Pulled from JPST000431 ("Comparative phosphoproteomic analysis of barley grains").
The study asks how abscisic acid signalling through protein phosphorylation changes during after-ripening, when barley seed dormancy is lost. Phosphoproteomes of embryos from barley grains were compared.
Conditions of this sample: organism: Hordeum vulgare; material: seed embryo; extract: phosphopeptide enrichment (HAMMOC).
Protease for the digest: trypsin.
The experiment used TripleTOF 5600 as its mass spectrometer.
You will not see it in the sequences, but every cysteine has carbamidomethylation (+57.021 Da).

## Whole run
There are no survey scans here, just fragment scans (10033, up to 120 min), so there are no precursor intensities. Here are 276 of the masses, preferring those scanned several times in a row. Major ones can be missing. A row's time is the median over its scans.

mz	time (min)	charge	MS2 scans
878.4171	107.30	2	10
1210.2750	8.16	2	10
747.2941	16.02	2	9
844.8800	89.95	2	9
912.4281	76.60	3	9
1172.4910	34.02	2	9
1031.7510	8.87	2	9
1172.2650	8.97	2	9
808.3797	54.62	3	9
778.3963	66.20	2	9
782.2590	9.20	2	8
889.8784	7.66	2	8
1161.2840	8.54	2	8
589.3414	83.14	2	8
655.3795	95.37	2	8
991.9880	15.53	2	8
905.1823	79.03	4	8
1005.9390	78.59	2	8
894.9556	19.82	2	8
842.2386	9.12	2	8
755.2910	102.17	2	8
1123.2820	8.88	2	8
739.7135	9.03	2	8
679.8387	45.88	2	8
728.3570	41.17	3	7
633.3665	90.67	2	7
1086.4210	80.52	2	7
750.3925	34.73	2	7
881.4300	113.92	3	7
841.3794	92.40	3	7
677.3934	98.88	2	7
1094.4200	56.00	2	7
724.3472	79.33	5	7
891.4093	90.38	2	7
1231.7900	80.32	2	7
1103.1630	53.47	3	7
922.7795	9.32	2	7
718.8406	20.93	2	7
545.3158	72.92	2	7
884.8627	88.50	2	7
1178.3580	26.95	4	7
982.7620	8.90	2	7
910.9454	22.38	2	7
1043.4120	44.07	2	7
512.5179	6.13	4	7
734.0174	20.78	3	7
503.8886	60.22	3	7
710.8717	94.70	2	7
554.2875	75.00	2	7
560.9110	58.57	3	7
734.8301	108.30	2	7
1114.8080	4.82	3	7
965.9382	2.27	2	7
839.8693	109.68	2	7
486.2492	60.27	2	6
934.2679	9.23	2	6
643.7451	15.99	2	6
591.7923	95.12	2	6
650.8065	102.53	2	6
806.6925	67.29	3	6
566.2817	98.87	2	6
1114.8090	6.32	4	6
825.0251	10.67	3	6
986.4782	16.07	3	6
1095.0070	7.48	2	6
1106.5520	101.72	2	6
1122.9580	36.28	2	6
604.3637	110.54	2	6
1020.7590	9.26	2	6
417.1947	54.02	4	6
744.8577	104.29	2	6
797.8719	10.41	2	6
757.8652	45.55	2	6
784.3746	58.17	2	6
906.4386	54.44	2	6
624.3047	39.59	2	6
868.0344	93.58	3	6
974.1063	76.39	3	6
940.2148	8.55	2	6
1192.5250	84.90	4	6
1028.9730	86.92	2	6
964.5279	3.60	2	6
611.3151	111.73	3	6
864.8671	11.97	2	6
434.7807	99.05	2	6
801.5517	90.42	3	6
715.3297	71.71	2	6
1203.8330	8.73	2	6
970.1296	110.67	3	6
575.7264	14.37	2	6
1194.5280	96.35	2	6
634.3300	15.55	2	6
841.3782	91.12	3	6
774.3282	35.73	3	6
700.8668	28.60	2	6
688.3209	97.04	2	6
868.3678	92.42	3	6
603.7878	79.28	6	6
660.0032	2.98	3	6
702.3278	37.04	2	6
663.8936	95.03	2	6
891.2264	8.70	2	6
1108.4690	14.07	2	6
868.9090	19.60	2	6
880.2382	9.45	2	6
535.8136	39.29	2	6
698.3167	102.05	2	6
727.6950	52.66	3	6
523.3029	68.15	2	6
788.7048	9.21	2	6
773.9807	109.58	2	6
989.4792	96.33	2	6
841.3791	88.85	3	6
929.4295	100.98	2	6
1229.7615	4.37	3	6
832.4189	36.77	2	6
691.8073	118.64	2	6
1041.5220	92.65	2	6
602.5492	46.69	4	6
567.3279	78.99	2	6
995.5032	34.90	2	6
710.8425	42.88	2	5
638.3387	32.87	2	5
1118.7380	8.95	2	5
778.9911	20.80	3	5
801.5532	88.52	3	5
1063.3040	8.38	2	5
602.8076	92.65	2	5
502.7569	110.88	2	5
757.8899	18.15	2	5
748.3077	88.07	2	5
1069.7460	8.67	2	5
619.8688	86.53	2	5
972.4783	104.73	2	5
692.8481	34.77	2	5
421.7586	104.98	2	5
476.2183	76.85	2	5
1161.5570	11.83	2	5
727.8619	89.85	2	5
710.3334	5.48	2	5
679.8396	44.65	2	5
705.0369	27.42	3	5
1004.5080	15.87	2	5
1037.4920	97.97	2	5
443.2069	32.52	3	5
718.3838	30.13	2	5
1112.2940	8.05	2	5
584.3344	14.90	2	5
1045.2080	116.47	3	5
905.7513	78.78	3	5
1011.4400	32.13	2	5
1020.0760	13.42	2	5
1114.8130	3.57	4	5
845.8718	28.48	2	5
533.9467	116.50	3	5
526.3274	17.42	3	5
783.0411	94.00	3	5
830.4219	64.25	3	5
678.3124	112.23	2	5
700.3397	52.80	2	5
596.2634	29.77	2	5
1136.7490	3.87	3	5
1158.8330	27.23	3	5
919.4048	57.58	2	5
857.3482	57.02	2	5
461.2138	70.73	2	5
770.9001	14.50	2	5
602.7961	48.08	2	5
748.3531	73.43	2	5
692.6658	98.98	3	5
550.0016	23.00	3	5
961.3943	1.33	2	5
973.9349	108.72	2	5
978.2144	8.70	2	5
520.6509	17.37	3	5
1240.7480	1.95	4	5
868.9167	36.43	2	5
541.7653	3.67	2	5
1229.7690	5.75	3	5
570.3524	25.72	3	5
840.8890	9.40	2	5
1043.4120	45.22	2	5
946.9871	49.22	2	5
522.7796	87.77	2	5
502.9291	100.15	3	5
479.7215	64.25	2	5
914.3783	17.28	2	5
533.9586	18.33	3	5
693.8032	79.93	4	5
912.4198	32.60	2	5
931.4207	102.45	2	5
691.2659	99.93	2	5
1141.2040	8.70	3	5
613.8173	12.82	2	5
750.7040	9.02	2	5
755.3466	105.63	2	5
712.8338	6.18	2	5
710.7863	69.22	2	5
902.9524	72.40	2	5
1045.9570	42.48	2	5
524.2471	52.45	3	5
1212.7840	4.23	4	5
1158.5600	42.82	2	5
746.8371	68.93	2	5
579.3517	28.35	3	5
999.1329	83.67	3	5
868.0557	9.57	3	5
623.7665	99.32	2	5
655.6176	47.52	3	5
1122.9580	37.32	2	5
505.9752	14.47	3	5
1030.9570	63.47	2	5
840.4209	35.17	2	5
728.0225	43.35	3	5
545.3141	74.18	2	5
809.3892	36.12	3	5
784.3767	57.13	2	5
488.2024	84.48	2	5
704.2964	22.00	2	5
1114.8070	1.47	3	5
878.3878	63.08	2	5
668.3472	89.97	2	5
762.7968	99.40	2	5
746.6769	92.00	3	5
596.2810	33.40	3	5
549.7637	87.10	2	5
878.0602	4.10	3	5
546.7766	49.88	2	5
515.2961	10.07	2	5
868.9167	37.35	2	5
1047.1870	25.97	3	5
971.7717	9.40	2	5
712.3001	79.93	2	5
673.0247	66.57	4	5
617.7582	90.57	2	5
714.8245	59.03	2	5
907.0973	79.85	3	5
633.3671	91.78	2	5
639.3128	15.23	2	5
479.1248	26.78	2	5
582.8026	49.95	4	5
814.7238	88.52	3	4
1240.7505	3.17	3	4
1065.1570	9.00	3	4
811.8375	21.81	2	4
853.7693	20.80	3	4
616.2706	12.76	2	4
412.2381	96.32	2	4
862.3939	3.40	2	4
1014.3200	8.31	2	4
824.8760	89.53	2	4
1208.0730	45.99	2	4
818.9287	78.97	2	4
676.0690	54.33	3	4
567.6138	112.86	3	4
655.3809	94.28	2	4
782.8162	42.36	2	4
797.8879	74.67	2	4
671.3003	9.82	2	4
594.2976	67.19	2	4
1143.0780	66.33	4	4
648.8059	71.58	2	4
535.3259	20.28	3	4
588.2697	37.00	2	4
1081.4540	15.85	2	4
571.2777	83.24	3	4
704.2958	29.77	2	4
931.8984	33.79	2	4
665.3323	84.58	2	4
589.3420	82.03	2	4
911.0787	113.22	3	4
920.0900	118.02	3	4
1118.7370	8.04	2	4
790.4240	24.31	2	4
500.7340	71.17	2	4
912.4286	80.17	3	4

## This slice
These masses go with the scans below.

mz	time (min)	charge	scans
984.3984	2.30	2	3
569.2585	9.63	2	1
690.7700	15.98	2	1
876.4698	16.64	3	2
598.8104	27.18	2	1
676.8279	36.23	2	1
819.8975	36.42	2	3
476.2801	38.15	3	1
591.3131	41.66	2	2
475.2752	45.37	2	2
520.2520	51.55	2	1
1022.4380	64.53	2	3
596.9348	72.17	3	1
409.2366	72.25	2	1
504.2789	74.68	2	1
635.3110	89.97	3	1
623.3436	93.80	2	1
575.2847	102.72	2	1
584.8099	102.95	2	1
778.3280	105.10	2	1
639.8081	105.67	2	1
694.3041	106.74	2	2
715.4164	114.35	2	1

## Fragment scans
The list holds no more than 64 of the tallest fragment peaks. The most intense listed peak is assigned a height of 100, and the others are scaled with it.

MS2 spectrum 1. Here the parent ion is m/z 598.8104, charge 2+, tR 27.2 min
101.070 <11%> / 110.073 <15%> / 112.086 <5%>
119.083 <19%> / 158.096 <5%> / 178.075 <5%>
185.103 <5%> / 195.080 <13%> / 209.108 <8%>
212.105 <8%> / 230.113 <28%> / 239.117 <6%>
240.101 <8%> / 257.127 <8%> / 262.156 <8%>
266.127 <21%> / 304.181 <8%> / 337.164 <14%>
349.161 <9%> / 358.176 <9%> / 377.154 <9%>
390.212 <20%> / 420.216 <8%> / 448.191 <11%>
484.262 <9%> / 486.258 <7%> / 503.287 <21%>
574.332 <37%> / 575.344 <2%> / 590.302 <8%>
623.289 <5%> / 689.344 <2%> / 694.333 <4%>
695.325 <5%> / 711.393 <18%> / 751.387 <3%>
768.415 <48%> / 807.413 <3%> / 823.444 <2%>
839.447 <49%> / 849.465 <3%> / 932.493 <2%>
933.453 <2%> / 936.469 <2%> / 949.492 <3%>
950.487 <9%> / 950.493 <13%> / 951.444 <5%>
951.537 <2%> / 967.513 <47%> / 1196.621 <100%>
Peak labels:
262.16 y2
390.21 y3
503.29 y4
574.33 y5
711.39 y6
768.42 y7
839.45 y8
967.51 y9
484.26 y9^2
230.11 b2
358.18 b3
623.29 b6
694.33 b7
807.41 b8
158.10 y1-NH3
486.26 y4-NH3
751.39 y7-NH3
949.49 y9-H2O
950.49 y9-NH3
212.11 b2-H2O
590.30 prec-NH3^2
1196.62 prec
257.13 internal QQ
266.13 internal AGH
337.16 internal AGHA
110.07 H immonium
Peptide candidates:
- TQQAGHAIQSR: near certain

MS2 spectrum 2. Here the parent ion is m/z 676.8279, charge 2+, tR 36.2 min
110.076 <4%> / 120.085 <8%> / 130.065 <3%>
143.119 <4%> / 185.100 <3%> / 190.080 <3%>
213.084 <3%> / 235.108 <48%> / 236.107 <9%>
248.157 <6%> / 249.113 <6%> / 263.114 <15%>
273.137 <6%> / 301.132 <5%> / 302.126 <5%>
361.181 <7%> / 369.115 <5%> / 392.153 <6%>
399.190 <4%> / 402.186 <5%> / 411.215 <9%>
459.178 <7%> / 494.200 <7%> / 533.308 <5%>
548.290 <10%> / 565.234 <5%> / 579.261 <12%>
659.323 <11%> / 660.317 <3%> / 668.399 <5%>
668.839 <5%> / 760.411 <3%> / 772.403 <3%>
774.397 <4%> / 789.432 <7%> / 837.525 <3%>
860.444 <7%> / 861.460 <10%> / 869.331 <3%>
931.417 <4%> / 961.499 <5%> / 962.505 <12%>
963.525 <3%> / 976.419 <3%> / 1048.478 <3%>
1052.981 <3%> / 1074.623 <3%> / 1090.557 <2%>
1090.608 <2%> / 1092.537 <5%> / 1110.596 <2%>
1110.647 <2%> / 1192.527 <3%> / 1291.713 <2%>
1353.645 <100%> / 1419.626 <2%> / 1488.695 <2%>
Peak labels:
248.16 y2
548.29 y4
789.43 y6
961.50 y8
1090.56 y9
392.15 b3
659.32 y5-NH3
772.40 y6-NH3
235.11 a2
120.09 F immonium
Peptide candidates:
- DFETAIQHYTK: near certain

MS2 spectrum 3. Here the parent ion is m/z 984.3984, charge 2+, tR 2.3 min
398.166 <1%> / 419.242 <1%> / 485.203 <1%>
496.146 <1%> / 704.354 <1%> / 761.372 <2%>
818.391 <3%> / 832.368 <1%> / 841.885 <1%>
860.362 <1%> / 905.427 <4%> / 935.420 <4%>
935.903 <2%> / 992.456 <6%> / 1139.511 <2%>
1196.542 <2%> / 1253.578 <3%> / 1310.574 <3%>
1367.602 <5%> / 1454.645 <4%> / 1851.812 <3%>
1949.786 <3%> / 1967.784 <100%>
Peak labels:
419.24 y3
704.35 y6
761.37 y7
818.39 y8
905.43 y9
992.46 y10
1139.51 y11
1196.54 y12
1253.58 y13
1310.57 y14
1367.60 y15
1454.65 y16
496.15 b5-H2O
935.42 prec-H3PO4^2
1967.78 prec
Peptide candidates:
- TSS[Phospho]SASGGGGFSSGGGNNMLR: long shot
- TS[Phospho]SSASGGGGFSSGGGNNMLR: long shot
- T[Phospho]SSSASGGGGFSSGGGNNMLR: long shot
- TSSS[Phospho]ASGGGGFSSGGGNNMLR: long shot

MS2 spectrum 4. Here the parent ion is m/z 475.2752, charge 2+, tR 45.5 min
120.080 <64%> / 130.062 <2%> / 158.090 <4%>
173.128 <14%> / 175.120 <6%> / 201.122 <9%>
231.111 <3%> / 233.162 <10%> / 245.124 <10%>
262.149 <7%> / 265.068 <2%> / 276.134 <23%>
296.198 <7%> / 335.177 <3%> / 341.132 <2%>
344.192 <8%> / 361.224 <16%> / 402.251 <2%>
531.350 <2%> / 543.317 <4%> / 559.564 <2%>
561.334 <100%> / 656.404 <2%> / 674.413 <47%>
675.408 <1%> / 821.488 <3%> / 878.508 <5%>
Peak labels:
175.12 y1
262.15 y2
361.22 y3
561.33 y5
674.41 y6
821.49 y7
878.51 y8
276.13 b3
158.09 y1-NH3
245.12 y2-NH3
344.19 y3-NH3
543.32 y5-H2O
656.40 y6-H2O
173.13 internal IS-CO
201.12 internal IS
120.08 F immonium
Peptide candidates:
- AGFISLVSR: near certain

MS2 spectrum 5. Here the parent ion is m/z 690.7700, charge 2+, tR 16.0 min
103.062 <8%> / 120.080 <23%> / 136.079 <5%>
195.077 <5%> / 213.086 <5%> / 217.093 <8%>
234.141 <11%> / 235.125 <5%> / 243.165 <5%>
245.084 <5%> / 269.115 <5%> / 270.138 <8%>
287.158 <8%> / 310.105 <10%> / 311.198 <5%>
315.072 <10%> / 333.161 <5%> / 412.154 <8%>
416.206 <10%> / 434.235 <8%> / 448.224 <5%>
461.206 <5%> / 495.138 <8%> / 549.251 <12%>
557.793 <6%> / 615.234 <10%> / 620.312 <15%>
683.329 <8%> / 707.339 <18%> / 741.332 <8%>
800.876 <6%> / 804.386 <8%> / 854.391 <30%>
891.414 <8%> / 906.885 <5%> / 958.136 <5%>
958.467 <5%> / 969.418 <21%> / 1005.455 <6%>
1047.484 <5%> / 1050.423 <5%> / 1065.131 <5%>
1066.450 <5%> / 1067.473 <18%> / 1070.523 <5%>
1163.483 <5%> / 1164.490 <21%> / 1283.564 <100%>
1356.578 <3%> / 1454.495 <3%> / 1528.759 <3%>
Peak labels:
234.14 y2
549.25 y5
854.39 y8
969.42 y9
1066.45 y10
315.07 b2
217.09 b2-H3PO4
120.08 F immonium
Peptide candidates:
- FS[Phospho]PDFSADEASK: very likely

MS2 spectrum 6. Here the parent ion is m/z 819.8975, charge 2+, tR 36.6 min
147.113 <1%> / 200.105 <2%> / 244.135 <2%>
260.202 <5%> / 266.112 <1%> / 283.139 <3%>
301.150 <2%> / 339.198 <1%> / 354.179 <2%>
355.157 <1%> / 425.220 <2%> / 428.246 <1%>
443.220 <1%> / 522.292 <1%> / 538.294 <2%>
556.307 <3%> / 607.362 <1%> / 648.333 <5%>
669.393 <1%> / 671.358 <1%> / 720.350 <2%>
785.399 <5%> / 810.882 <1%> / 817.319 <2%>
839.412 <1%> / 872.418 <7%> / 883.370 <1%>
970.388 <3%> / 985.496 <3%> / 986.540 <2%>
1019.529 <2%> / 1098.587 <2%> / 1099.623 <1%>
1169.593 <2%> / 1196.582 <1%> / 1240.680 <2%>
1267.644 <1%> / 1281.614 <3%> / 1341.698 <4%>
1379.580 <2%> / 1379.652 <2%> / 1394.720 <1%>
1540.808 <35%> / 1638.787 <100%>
Peak labels:
147.11 y1
260.20 y2
522.29 y4
883.37 y7
970.39 y8
1196.58 y10
720.35 y13^2
200.11 b2
301.15 b3
443.22 b5
556.31 b6
669.39 b7
1379.58 b13
648.33 y6-H3PO4
785.40 y7-H3PO4
872.42 y8-H3PO4
985.50 y9-H3PO4
1098.59 y10-H3PO4
1240.68 y12-H3PO4
1341.70 y13-H3PO4
671.36 y13-H3PO4^2
283.14 b3-H2O
354.18 b4-H2O
355.16 b4-NH3
425.22 b5-H2O
538.29 b6-H2O
1019.53 b11-H3PO4
1281.61 b13-H3PO4
1394.72 b14-H3PO4
810.88 prec-H2O^2
1638.79 prec
Peptide candidates:
- AQTAALISHGS[Phospho]FDLK: near certain

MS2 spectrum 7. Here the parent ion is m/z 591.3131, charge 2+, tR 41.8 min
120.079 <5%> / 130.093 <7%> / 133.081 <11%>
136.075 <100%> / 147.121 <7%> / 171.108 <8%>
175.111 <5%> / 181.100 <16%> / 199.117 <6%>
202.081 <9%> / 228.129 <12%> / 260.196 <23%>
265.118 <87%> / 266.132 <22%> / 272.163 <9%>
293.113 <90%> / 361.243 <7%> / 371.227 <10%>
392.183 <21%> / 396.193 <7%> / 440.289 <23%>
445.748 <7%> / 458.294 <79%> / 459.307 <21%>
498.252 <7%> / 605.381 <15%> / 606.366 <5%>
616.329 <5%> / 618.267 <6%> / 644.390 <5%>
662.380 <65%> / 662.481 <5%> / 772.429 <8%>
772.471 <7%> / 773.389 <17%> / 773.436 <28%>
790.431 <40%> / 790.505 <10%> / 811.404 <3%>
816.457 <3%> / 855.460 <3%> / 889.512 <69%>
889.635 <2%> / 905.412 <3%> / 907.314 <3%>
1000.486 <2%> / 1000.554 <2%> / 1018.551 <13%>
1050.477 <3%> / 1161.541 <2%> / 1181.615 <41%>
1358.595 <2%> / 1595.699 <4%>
Peak labels:
260.20 y2
361.24 y3
458.29 y4
662.38 y6
790.43 y7
889.51 y8
1018.55 y9
293.11 b2
392.18 b3
440.29 y4-H2O
772.43 y7-H2O
1000.55 y9-H2O
905.41 b8-NH3
265.12 a2
1181.62 prec
120.08 F immonium
136.08 Y immonium
Peptide candidates:
- YEVQGFPTLK: near certain

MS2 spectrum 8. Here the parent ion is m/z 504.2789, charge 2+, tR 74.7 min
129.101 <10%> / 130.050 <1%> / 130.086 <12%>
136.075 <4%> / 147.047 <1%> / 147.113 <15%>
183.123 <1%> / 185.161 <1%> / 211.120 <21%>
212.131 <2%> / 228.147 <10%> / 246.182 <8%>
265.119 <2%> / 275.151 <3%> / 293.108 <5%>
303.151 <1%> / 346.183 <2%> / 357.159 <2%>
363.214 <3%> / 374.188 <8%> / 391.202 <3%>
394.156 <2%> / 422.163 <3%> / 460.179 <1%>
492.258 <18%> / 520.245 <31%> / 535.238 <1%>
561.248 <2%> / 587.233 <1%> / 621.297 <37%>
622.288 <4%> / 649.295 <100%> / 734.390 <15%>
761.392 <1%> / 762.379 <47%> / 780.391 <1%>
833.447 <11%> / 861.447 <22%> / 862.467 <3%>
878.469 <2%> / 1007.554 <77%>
Peak labels:
147.11 y1
246.18 y2
228.15 b2
391.20 b3
520.25 b4
649.30 b5
762.38 b6
861.45 b7
129.10 y1-H2O
130.09 y1-NH3
211.12 b2-NH3
374.19 b3-NH3
363.21 a3
492.26 a4
621.30 a5
1007.55 prec
535.24 internal YEEI
136.08 Y immonium
Peptide candidates:
- ARYEEIVK: near certain

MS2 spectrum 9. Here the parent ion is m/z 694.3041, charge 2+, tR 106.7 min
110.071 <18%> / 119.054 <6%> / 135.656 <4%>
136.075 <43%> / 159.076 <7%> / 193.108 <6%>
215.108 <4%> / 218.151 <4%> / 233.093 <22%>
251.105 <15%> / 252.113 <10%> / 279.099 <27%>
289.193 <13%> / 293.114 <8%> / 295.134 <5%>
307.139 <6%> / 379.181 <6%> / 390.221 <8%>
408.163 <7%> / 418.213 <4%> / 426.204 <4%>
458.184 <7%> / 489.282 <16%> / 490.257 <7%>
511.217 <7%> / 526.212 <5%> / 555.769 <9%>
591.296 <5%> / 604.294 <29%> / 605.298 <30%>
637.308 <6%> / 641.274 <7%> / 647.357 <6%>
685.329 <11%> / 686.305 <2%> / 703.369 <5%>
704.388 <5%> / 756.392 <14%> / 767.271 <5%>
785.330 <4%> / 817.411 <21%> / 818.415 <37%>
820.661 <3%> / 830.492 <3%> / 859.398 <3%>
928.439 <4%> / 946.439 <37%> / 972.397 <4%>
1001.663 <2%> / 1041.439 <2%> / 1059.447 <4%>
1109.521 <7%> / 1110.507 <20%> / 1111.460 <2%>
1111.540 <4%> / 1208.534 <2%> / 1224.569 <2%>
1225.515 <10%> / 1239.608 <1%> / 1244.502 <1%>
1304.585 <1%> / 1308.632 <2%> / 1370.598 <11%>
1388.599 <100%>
Peak labels:
218.15 y2
289.19 y3
604.29 y6
703.37 y7
817.41 y8
946.44 y9
1109.52 y10
279.10 b2
928.44 y9-H2O
251.11 a2
136.08 Y immonium
Peptide candidates:
- YDYENVDAEAAK: near certain

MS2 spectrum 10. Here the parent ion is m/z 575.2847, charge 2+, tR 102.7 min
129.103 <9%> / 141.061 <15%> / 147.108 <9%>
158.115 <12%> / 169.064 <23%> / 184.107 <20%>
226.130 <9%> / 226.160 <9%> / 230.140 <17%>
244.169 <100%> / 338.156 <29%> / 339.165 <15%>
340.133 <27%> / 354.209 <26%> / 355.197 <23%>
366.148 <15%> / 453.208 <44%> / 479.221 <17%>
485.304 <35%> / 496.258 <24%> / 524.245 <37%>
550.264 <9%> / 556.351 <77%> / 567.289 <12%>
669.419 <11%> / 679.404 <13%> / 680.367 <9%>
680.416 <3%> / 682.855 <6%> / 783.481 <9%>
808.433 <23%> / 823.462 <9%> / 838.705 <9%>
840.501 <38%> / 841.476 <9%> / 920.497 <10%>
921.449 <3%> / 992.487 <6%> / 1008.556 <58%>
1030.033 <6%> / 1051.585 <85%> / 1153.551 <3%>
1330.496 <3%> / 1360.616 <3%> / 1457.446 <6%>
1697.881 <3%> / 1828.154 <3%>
Peak labels:
244.17 y2
485.30 y4
556.35 y5
783.48 y7
840.50 y8
129.10 y1-H2O
355.20 y3-NH3
823.46 y8-NH3
496.26 b6-H3PO4
567.29 b7-H3PO4
680.37 b8-H3PO4
808.43 b9-H3PO4
Peptide candidates:
- AS[Phospho]AGNLALQPK: near certain

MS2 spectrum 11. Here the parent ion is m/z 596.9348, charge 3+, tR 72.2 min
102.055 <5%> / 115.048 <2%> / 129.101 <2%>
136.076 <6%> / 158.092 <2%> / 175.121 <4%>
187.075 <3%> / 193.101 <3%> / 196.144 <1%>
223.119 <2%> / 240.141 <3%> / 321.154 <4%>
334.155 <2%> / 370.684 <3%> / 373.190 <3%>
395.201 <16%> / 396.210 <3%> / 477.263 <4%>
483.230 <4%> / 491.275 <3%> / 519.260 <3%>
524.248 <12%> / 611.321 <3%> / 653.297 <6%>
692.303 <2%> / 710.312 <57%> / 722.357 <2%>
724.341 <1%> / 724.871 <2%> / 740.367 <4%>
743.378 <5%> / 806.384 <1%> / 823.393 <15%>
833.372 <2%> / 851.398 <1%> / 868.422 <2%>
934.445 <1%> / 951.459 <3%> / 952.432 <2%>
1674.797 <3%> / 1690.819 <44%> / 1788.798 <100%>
Peak labels:
175.12 y1
395.20 y3
524.25 y4
653.30 y5
710.31 y6
823.39 y7
951.46 y8
158.09 y1-NH3
321.15 y2-NH3
692.30 y6-H2O
806.38 y7-NH3
934.45 y8-NH3
483.23 b5-H3PO4
611.32 b6-H3PO4
740.37 b7-H3PO4
370.68 b7-H3PO4^2
868.42 b8-H3PO4
1788.80 prec
102.06 E immonium
136.08 Y immonium
Peptide candidates:
- GGET[Phospho]RKEQLGEEGYR: near certain

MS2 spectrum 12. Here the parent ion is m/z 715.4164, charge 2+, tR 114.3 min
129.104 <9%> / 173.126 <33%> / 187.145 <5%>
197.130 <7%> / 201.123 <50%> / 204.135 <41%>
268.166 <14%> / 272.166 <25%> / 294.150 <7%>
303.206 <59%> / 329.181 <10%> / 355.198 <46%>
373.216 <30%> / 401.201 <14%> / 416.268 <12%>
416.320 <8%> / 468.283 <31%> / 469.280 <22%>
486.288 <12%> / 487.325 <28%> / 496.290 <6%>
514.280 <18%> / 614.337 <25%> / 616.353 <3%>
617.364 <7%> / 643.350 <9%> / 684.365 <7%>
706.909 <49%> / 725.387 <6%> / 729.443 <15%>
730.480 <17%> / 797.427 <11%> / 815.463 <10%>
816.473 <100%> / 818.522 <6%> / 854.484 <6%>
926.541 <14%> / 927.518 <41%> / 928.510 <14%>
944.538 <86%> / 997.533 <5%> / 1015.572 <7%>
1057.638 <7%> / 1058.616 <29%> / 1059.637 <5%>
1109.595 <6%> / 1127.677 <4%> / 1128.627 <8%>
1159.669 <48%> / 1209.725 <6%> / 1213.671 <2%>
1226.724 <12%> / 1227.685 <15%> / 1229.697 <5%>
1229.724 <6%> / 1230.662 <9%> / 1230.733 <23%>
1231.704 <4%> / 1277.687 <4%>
Peak labels:
204.14 y2
303.21 y3
487.33 y5
729.44 y7
816.47 y8
944.54 y9
1057.64 y10
1229.70 y12
201.12 b2
272.17 b3
486.29 b5
926.54 y9-H2O
927.52 y9-NH3
355.20 b4-H2O
468.28 b5-H2O
684.37 b7-NH3
797.43 b8-NH3
997.53 b10-NH3
173.13 a2
706.91 prec-NH3^2
329.18 internal LQS
401.20 internal SLEA
Peptide candidates:
- SLATLQSLEAIVGK: near certain

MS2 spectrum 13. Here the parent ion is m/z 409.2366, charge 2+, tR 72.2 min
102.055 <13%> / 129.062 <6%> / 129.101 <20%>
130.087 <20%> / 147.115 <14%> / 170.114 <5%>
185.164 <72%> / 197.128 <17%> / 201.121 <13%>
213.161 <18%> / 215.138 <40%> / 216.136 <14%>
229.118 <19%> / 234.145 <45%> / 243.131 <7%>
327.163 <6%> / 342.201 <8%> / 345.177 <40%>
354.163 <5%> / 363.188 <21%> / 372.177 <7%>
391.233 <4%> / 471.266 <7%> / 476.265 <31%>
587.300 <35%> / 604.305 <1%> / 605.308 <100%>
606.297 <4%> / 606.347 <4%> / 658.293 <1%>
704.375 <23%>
Peak labels:
147.12 y1
234.15 y2
363.19 y3
476.27 y4
605.31 y5
704.38 y6
213.16 b2
342.20 b3
129.10 y1-H2O
130.09 y1-NH3
216.14 y2-H2O
345.18 y3-H2O
587.30 y5-H2O
185.16 a2
215.14 internal EI-CO
229.12 internal VE
243.13 internal EI
354.16 internal EIE-H2O
372.18 internal EIE
102.06 E immonium
Peptide candidates:
- LVEIESK: near certain

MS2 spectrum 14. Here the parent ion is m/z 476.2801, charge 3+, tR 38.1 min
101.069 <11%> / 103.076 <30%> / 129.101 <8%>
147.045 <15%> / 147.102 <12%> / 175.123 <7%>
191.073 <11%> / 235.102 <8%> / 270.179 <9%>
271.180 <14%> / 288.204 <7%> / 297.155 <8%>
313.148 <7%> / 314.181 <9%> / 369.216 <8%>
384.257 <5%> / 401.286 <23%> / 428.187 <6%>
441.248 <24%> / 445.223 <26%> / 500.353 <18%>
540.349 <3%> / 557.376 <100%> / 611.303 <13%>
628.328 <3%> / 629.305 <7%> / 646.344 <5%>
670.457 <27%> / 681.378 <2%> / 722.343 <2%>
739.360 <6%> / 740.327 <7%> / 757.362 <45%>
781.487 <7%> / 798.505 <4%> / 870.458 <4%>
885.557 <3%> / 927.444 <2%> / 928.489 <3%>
Peak labels:
288.20 y2
401.29 y3
500.35 y4
557.38 y5
670.46 y6
885.56 y8
314.18 b3
445.22 b4
629.31 b6
757.36 b7
870.46 b8
384.26 y3-NH3
540.35 y5-NH3
781.49 y7-NH3
297.16 b3-NH3
611.30 b6-H2O
739.36 b7-H2O
740.33 b7-NH3
270.18 internal IGV
313.15 internal PSQ
101.07 Q immonium
Peptide candidates:
- KGQMPSQIGVLLR: near certain

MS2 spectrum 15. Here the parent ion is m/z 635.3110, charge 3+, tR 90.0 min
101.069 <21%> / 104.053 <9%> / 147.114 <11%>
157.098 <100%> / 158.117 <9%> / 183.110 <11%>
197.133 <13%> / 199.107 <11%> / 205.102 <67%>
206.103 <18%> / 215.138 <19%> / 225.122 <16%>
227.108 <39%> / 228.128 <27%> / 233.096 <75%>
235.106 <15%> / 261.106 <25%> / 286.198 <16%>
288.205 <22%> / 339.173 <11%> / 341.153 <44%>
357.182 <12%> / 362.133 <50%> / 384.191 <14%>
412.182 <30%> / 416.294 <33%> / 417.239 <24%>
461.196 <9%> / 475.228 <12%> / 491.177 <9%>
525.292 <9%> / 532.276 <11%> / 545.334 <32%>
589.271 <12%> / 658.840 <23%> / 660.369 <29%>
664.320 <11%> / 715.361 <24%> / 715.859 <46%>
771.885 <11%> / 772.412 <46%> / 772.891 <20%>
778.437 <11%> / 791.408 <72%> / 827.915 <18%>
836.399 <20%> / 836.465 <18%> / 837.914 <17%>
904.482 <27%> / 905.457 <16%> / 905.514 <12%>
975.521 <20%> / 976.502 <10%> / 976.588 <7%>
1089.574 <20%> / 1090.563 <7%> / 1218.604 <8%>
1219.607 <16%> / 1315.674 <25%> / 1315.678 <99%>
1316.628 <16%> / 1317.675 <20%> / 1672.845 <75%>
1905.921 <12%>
Peak labels:
147.11 y1
416.29 y3
545.33 y4
660.37 y5
791.41 y6
904.48 y7
975.52 y8
1089.57 y9
1218.60 y10
1315.67 y11
715.36 y12^2
233.10 b2
362.13 b3
475.23 b4
589.27 b5
827.92 y14-NH3^2
205.10 a2
412.18 internal PENA
104.05 M immonium
Peptide candidates:
- TMEINPENAIMDELRK: near certain

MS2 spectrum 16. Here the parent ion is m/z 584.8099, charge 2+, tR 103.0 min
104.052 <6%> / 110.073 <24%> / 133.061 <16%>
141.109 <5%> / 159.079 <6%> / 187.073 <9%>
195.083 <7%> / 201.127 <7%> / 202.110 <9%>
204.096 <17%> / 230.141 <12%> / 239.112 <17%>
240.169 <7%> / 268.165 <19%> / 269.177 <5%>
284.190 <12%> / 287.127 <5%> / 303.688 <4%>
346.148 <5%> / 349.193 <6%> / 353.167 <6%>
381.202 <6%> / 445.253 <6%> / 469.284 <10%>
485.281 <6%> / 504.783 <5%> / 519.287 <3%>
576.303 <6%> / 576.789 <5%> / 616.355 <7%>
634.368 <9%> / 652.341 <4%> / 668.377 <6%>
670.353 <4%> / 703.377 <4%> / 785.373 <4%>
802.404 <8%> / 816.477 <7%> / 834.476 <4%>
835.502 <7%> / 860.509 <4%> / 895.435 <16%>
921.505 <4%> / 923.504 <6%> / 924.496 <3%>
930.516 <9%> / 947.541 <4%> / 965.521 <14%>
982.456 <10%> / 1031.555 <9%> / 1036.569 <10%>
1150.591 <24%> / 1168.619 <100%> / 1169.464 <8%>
Peak labels:
133.06 y1
204.10 y2
802.40 y8
930.52 y9
1031.56 y10
239.11 b2
634.37 b6
834.48 b8
965.52 b9
1036.57 b10
187.07 y2-NH3
785.37 y8-NH3
349.19 b3-H2O
616.36 b6-H2O
816.48 b8-H2O
576.30 prec-NH3^2
1168.62 prec
268.17 internal PGI
104.05 M immonium
110.07 H immonium
Peptide candidates:
- HTKPGILSMAN: near certain

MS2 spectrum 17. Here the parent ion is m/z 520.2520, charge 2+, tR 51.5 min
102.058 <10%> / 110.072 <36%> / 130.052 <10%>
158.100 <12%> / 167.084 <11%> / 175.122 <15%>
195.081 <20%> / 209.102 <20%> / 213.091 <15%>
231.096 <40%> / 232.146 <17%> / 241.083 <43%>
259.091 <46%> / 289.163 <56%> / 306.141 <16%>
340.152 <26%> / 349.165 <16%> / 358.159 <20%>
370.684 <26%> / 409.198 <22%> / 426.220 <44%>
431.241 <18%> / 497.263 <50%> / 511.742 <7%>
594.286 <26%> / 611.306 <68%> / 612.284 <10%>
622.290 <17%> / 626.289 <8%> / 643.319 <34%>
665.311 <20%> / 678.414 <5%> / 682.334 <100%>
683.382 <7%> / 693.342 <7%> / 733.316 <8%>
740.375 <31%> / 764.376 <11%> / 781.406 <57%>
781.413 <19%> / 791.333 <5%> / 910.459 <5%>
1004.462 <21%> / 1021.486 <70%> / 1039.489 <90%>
Peak labels:
175.12 y1
289.16 y3
426.22 y4
497.26 y5
611.31 y6
682.33 y7
781.41 y8
910.46 y9
259.09 b2
358.16 b3
409.20 y4-NH3
665.31 y7-NH3
764.38 y8-NH3
241.08 b2-H2O
340.15 b3-H2O
733.32 b7-H2O
791.33 b8-NH3
231.10 a2
511.74 prec-NH3^2
1039.49 prec
209.10 internal AH
110.07 H immonium
Peptide candidates:
- EEVANAHGGR: near certain

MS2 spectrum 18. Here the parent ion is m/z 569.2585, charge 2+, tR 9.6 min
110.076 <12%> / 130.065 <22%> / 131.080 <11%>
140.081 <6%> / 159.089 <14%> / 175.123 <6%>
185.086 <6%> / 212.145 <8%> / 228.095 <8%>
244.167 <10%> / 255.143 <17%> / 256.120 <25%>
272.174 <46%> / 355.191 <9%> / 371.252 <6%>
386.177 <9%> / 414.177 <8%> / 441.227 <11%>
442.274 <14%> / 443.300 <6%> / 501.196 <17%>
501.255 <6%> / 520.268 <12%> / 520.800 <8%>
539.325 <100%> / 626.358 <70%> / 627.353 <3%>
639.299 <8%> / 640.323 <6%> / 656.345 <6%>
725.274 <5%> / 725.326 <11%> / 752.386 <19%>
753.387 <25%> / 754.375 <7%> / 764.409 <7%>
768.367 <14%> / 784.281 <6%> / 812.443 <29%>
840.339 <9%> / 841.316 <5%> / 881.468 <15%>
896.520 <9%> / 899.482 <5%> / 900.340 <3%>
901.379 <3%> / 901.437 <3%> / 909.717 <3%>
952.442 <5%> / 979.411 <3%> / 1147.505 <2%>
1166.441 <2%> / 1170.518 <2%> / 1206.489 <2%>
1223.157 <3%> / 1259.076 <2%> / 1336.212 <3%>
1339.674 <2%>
Peak labels:
272.17 y2
442.27 y4
539.33 y5
626.36 y6
812.44 y7
255.14 y2-NH3
881.47 y8-H3PO4
441.23 y8-H3PO4^2
228.10 b3-H3PO4
414.18 b4-H3PO4
501.20 b5-H3PO4
768.37 b8-H3PO4
131.08 a2
520.27 prec-H3PO4^2
159.09 W immonium
Peptide candidates:
- SAS[Phospho]WSPAVPR: likely
- S[Phospho]ASWSPAVPR: long shot

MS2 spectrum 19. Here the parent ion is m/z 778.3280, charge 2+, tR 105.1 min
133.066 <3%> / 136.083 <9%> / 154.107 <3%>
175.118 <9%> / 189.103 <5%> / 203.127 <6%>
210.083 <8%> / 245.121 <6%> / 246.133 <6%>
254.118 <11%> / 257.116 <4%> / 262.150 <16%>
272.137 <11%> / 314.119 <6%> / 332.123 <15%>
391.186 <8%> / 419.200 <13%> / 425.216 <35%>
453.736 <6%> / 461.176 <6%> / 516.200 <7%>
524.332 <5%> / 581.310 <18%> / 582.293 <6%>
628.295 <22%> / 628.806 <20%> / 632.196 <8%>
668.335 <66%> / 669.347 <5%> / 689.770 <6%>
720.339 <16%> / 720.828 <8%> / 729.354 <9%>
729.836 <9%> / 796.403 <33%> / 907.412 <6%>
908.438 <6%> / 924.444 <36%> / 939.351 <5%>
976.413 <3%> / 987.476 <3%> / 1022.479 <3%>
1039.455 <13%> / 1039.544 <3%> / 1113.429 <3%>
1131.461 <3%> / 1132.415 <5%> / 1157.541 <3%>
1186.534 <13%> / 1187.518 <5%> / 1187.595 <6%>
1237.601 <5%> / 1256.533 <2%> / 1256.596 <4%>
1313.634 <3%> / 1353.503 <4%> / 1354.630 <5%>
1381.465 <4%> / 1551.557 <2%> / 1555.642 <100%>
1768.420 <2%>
Peak labels:
175.12 y1
262.15 y2
425.22 y3
581.31 y5
668.34 y6
796.40 y7
924.44 y8
1186.53 y10
632.20 b5
245.12 y2-NH3
907.41 y8-NH3
628.30 y11-H3PO4^2
419.20 b4-H3PO4
1113.43 b10-H2O
1555.64 prec
Peptide candidates:
- TTS[Phospho]FDQQSGVYSR: likely
- TT[Phospho]SFDQQSGVYSR: long shot
- T[Phospho]TSFDQQSGVYSR: long shot

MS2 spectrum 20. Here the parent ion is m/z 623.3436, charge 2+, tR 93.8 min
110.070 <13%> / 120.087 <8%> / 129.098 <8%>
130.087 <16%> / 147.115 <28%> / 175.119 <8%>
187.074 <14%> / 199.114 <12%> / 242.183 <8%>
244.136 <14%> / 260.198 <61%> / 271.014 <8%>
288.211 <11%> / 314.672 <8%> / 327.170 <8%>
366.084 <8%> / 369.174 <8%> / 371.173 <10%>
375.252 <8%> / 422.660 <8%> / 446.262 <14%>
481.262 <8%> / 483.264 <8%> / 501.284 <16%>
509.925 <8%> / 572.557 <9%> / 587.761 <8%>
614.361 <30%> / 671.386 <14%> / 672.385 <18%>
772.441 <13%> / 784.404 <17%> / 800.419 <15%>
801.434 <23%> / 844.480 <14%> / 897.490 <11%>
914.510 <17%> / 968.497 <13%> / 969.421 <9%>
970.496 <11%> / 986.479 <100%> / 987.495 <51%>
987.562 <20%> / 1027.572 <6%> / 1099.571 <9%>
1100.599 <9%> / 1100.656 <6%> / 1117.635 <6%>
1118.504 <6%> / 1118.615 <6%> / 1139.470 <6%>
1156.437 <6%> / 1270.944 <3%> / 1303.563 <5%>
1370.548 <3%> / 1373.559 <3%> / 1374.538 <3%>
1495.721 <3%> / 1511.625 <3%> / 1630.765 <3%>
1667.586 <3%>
Peak labels:
147.12 y1
260.20 y2
446.26 y4
244.14 b2
501.28 b5
614.36 b6
671.39 b7
800.42 b8
986.48 b10
1099.57 b11
130.09 y1-NH3
483.26 b5-H2O
968.50 b10-H2O
Peptide candidates:
- RSVGTLGEADLK: near certain

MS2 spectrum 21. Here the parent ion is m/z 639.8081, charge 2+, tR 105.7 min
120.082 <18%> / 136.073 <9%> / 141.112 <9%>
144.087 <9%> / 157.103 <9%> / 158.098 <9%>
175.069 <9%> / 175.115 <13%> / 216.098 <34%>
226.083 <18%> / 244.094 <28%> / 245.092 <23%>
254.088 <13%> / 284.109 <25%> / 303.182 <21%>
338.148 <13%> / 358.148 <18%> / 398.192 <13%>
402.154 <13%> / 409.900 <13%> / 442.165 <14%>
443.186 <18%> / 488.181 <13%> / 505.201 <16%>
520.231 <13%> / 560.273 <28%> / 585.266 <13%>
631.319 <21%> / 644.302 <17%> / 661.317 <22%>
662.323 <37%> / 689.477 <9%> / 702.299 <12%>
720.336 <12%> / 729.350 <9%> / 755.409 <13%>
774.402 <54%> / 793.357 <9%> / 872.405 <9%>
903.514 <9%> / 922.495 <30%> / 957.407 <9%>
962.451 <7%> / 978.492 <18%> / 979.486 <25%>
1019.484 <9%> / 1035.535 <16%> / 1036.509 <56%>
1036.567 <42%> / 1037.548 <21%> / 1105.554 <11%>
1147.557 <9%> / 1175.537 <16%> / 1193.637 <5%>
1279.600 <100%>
Peak labels:
175.12 y1
303.18 y2
560.27 y4
661.32 y5
774.40 y6
978.49 y8
1035.54 y9
244.09 b2
505.20 b5
644.30 y5-NH3
1147.56 y10-NH3
226.08 b2-H2O
488.18 b5-NH3
702.30 b7-NH3
216.10 a2
120.08 F immonium
Peptide candidates:
- NEGGFLTQEQR: near certain

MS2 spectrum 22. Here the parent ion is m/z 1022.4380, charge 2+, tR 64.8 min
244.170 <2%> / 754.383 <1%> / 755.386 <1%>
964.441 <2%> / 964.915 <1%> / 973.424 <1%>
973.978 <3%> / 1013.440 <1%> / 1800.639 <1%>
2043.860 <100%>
Peak labels:
244.17 y2
1013.44 prec-H2O^2
2043.86 prec
Peptide candidates:
- KIELDDWEDAADMST[Phospho]PK: long shot
- KIELDDWEDAADMS[Phospho]TPK: long shot

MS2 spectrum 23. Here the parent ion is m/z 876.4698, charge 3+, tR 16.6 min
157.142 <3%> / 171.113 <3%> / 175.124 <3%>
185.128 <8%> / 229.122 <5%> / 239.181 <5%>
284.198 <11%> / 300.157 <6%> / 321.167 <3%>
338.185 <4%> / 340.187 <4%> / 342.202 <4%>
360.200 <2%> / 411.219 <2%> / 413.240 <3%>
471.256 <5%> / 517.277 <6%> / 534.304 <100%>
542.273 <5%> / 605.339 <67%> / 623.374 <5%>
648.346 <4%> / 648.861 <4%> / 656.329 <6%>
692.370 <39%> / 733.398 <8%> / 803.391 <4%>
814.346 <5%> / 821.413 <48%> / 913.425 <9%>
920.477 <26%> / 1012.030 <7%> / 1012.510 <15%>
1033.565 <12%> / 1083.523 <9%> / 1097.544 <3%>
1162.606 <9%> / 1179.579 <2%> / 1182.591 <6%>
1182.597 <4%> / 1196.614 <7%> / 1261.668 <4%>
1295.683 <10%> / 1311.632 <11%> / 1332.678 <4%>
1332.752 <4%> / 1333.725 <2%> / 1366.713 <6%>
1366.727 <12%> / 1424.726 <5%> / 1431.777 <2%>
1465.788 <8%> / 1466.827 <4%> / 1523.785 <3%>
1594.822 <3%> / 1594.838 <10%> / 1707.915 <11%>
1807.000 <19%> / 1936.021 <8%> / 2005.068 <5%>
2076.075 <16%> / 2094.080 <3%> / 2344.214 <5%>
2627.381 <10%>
Peak labels:
338.19 y2
534.30 y4
605.34 y5
692.37 y6
821.41 y7
920.48 y8
1033.57 y9
1162.61 y10
1261.67 y11
1431.78 y13
2344.21 y22
185.13 b2
284.20 b3
623.37 b6
1097.54 b11
1196.61 b12
1295.68 b13
1366.73 b14
1465.79 b15
1594.84 b16
1707.92 b17
1807.00 b18
1936.02 b19
2094.08 b21
517.28 y4-NH3
803.39 y7-H2O
1179.58 b12-NH3
2005.07 b20-H2O
2076.08 b21-H2O
2627.38 prec
171.11 internal VA
300.16 internal AVE
340.19 internal PLE
342.20 internal VEL
413.24 internal AVEL
Peptide candidates:
- ALVPLESSADNVVAVELVESAPVYR: near certain

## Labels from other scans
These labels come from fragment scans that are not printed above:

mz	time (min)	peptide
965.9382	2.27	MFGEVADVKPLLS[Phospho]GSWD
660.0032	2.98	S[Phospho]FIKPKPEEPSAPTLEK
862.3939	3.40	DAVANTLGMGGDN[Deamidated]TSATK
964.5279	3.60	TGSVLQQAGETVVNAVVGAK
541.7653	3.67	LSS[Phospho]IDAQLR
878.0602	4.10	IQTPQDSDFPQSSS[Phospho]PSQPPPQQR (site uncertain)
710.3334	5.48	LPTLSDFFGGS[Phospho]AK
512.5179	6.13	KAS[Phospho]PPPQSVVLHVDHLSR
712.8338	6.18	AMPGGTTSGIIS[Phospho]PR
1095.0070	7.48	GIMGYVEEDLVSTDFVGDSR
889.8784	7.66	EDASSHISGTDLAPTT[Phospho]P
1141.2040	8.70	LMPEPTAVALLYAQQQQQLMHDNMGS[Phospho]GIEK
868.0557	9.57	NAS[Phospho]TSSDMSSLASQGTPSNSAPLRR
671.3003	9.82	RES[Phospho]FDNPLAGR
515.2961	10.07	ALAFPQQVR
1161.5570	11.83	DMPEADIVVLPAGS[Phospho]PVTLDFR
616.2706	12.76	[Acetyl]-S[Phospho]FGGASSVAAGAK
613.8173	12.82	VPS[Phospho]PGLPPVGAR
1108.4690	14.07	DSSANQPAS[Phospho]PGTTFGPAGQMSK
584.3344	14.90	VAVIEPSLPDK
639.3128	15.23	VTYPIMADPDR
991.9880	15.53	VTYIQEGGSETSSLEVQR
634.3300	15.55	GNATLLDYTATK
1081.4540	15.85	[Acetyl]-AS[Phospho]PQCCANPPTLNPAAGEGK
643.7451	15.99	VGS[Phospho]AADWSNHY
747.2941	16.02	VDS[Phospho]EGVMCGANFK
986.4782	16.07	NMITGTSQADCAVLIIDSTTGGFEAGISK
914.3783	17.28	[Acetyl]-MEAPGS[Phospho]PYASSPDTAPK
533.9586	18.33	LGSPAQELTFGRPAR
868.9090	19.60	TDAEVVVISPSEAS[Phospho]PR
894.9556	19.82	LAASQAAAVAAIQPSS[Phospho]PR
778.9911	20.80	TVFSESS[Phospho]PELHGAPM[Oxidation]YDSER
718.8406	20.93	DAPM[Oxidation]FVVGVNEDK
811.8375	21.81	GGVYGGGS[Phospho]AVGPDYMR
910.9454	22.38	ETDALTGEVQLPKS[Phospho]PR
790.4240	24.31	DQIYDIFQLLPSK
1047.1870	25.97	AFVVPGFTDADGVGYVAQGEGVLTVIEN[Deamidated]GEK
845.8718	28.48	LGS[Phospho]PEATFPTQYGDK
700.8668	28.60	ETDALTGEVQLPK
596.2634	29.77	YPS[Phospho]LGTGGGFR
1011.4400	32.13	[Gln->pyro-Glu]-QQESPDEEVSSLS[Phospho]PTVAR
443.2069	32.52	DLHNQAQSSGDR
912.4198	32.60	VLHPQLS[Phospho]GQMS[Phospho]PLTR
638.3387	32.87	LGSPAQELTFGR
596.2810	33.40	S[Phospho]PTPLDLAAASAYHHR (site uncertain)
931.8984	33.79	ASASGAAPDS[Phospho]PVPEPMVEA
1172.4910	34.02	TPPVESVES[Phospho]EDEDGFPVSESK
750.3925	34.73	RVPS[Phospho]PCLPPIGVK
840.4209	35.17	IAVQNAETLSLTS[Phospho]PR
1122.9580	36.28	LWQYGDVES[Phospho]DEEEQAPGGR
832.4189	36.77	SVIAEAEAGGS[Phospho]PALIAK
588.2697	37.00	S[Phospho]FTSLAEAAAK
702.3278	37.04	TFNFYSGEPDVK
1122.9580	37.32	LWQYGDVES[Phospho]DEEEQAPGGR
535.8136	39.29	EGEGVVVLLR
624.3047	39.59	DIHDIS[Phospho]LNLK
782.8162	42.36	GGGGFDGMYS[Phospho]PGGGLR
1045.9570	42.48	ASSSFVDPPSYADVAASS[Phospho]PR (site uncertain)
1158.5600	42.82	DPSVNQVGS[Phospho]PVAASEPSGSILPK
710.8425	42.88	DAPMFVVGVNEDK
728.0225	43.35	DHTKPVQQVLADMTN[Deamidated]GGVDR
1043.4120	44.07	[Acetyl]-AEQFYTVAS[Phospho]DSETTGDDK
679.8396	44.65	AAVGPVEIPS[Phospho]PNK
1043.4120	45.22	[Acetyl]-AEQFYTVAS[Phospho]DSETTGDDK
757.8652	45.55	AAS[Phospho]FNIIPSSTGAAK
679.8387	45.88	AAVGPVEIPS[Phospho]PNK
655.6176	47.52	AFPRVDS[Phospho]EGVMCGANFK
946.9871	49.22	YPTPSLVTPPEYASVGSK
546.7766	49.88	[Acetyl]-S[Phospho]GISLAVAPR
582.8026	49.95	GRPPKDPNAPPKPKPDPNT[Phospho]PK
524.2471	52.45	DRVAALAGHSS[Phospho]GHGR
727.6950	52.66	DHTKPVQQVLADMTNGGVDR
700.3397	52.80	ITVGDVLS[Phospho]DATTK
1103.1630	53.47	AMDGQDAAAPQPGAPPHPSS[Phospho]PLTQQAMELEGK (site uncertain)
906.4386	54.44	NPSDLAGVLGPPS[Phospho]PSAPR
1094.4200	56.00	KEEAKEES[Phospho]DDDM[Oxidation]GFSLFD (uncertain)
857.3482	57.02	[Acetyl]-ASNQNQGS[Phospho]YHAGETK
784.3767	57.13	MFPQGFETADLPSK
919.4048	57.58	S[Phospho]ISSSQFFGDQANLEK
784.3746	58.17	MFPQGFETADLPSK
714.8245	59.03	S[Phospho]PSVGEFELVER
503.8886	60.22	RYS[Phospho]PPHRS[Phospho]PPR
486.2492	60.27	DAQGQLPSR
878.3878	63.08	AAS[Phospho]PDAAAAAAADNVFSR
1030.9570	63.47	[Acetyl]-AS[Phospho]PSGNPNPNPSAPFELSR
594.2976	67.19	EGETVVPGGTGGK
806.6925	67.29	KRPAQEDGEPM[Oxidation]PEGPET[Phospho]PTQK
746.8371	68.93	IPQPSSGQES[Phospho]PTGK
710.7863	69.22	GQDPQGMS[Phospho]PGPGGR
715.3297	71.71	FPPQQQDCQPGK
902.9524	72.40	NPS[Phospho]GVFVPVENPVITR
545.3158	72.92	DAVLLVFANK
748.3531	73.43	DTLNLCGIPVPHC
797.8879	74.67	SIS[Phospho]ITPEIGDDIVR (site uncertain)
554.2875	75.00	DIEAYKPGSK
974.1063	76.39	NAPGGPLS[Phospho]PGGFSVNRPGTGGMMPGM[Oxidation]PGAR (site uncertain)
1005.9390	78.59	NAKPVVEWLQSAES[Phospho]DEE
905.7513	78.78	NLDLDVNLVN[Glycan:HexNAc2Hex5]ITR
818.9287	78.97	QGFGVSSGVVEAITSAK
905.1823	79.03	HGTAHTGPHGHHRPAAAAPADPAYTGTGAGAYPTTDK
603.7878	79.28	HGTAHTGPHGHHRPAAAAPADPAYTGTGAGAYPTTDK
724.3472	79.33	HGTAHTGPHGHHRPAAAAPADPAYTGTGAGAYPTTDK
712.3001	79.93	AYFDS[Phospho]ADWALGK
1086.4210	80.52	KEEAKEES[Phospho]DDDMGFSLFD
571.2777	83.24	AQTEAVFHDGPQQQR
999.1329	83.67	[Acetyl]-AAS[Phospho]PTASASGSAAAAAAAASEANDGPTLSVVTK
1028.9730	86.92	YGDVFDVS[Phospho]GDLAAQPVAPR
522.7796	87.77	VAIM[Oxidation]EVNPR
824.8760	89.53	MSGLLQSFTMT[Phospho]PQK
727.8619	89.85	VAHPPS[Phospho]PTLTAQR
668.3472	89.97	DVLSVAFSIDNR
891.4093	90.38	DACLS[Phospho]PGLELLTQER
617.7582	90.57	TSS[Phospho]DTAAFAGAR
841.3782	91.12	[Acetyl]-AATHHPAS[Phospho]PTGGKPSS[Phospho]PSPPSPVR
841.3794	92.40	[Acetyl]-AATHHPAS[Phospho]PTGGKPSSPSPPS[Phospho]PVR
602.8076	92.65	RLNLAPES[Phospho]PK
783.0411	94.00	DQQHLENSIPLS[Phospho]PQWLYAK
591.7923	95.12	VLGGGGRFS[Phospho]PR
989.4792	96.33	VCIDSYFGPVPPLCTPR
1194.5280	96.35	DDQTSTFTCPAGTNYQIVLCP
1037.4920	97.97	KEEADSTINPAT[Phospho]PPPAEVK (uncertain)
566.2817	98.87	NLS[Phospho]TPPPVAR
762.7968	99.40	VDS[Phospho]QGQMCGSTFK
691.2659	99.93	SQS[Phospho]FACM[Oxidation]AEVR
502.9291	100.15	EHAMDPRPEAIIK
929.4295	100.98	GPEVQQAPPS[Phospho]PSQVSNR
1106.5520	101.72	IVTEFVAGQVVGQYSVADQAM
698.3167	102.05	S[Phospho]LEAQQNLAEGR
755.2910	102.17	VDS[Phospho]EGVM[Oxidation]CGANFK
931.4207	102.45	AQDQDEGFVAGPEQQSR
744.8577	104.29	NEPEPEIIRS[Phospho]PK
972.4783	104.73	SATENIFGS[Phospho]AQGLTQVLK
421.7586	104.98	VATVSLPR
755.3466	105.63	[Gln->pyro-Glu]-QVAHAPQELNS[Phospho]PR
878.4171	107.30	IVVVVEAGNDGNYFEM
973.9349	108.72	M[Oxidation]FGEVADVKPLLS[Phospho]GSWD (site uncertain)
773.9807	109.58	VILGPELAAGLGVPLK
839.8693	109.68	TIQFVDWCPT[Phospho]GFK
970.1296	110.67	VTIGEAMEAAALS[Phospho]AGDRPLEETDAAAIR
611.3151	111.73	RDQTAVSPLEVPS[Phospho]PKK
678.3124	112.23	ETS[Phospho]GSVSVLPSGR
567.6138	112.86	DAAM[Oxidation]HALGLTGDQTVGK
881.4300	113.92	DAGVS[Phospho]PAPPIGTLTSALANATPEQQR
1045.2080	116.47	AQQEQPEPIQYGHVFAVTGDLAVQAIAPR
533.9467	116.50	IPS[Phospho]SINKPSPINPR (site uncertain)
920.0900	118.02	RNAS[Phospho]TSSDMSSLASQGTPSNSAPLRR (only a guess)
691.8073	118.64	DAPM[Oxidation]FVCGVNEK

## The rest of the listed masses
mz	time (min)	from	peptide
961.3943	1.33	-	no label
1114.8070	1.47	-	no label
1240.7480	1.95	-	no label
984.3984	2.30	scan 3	TSS[Phospho]SASGGGGFSSGGGNNMLR (site uncertain)
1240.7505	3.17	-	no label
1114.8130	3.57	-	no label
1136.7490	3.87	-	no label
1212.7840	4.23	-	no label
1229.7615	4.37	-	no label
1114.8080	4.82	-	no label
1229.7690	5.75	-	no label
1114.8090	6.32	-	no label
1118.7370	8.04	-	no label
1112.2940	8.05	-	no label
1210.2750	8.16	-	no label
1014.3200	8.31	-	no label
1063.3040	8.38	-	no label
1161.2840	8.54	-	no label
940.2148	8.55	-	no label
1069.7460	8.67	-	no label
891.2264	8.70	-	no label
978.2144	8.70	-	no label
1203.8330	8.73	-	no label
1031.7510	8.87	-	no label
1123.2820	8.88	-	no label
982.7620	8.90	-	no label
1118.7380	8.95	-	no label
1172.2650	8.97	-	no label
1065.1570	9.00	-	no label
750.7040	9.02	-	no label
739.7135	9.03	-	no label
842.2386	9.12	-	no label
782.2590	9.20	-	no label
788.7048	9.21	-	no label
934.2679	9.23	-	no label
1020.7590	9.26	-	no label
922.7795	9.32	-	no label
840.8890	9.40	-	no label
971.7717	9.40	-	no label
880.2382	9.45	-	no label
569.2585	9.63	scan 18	SAS[Phospho]WSPAVPR (site uncertain)
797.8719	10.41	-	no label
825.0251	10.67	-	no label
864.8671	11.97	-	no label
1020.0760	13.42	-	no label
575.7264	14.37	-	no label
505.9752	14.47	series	likely an ethoxylated polymer, one of a series 44.026 Da apart in neutral mass
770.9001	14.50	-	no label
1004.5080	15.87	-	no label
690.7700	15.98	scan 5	FS[Phospho]PDFSADEASK
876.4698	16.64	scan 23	ALVPLESSADNVVAVELVESAPVYR
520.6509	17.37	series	likely an ethoxylated polymer, one of a series 44.026 Da apart in neutral mass
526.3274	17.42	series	likely an ethoxylated polymer, one of a series 44.026 Da apart in neutral mass
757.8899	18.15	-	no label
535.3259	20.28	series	likely an ethoxylated polymer, one of a series 44.026 Da apart in neutral mass
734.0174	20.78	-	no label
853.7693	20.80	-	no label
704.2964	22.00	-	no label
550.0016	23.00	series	likely an ethoxylated polymer, one of a series 44.026 Da apart in neutral mass
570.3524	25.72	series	likely an ethoxylated polymer, one of a series 44.026 Da apart in neutral mass
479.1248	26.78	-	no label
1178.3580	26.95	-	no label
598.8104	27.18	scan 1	TQQAGHAIQSR
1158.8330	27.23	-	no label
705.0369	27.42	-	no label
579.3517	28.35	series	likely an ethoxylated polymer, one of a series 44.026 Da apart in neutral mass
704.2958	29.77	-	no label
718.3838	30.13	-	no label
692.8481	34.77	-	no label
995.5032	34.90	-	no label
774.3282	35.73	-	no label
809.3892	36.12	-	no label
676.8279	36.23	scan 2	DFETAIQHYTK
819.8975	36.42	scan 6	AQTAALISHGS[Phospho]FDLK
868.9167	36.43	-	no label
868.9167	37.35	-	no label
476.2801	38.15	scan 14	KGQMPSQIGVLLR
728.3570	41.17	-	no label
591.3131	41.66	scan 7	YEVQGFPTLK
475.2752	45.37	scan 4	AGFISLVSR
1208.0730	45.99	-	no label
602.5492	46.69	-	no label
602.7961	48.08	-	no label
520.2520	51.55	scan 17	EEVANAHGGR
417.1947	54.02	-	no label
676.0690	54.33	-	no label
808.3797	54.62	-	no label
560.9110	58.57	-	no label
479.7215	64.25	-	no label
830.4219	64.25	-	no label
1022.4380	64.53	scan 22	KIELDDWEDAADMST[Phospho]PK (only a guess)
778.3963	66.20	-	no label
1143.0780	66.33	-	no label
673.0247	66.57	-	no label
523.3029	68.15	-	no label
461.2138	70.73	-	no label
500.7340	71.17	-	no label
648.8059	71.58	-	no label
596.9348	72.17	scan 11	GGET[Phospho]RKEQLGEEGYR
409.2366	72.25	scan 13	LVEIESK
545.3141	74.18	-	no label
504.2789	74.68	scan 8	ARYEEIVK
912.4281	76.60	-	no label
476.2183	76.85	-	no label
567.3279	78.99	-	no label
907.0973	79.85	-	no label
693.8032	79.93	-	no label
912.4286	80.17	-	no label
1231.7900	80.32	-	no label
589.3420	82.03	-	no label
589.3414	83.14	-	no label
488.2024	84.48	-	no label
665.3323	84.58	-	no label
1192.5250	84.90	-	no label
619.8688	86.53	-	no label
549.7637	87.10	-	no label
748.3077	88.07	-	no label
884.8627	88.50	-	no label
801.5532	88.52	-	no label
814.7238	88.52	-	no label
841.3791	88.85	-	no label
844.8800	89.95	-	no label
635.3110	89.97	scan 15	TMEINPENAIMDELRK
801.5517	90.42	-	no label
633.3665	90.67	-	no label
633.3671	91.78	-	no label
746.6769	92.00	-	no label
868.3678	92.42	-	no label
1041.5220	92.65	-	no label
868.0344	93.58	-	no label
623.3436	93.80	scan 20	RSVGTLGEADLK
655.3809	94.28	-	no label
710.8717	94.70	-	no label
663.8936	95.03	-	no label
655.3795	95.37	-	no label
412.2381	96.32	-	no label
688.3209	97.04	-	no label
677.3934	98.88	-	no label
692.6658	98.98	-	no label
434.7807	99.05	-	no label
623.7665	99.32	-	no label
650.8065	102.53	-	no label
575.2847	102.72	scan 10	AS[Phospho]AGNLALQPK
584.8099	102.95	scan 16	HTKPGILSMAN
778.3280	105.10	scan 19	TTS[Phospho]FDQQSGVYSR (site uncertain)
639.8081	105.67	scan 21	NEGGFLTQEQR
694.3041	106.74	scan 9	YDYENVDAEAAK
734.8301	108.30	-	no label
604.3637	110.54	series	likely an ethoxylated polymer, one of a series 44.026 Da apart in neutral mass
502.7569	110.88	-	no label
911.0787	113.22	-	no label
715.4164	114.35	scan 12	SLATLQSLEAIVGK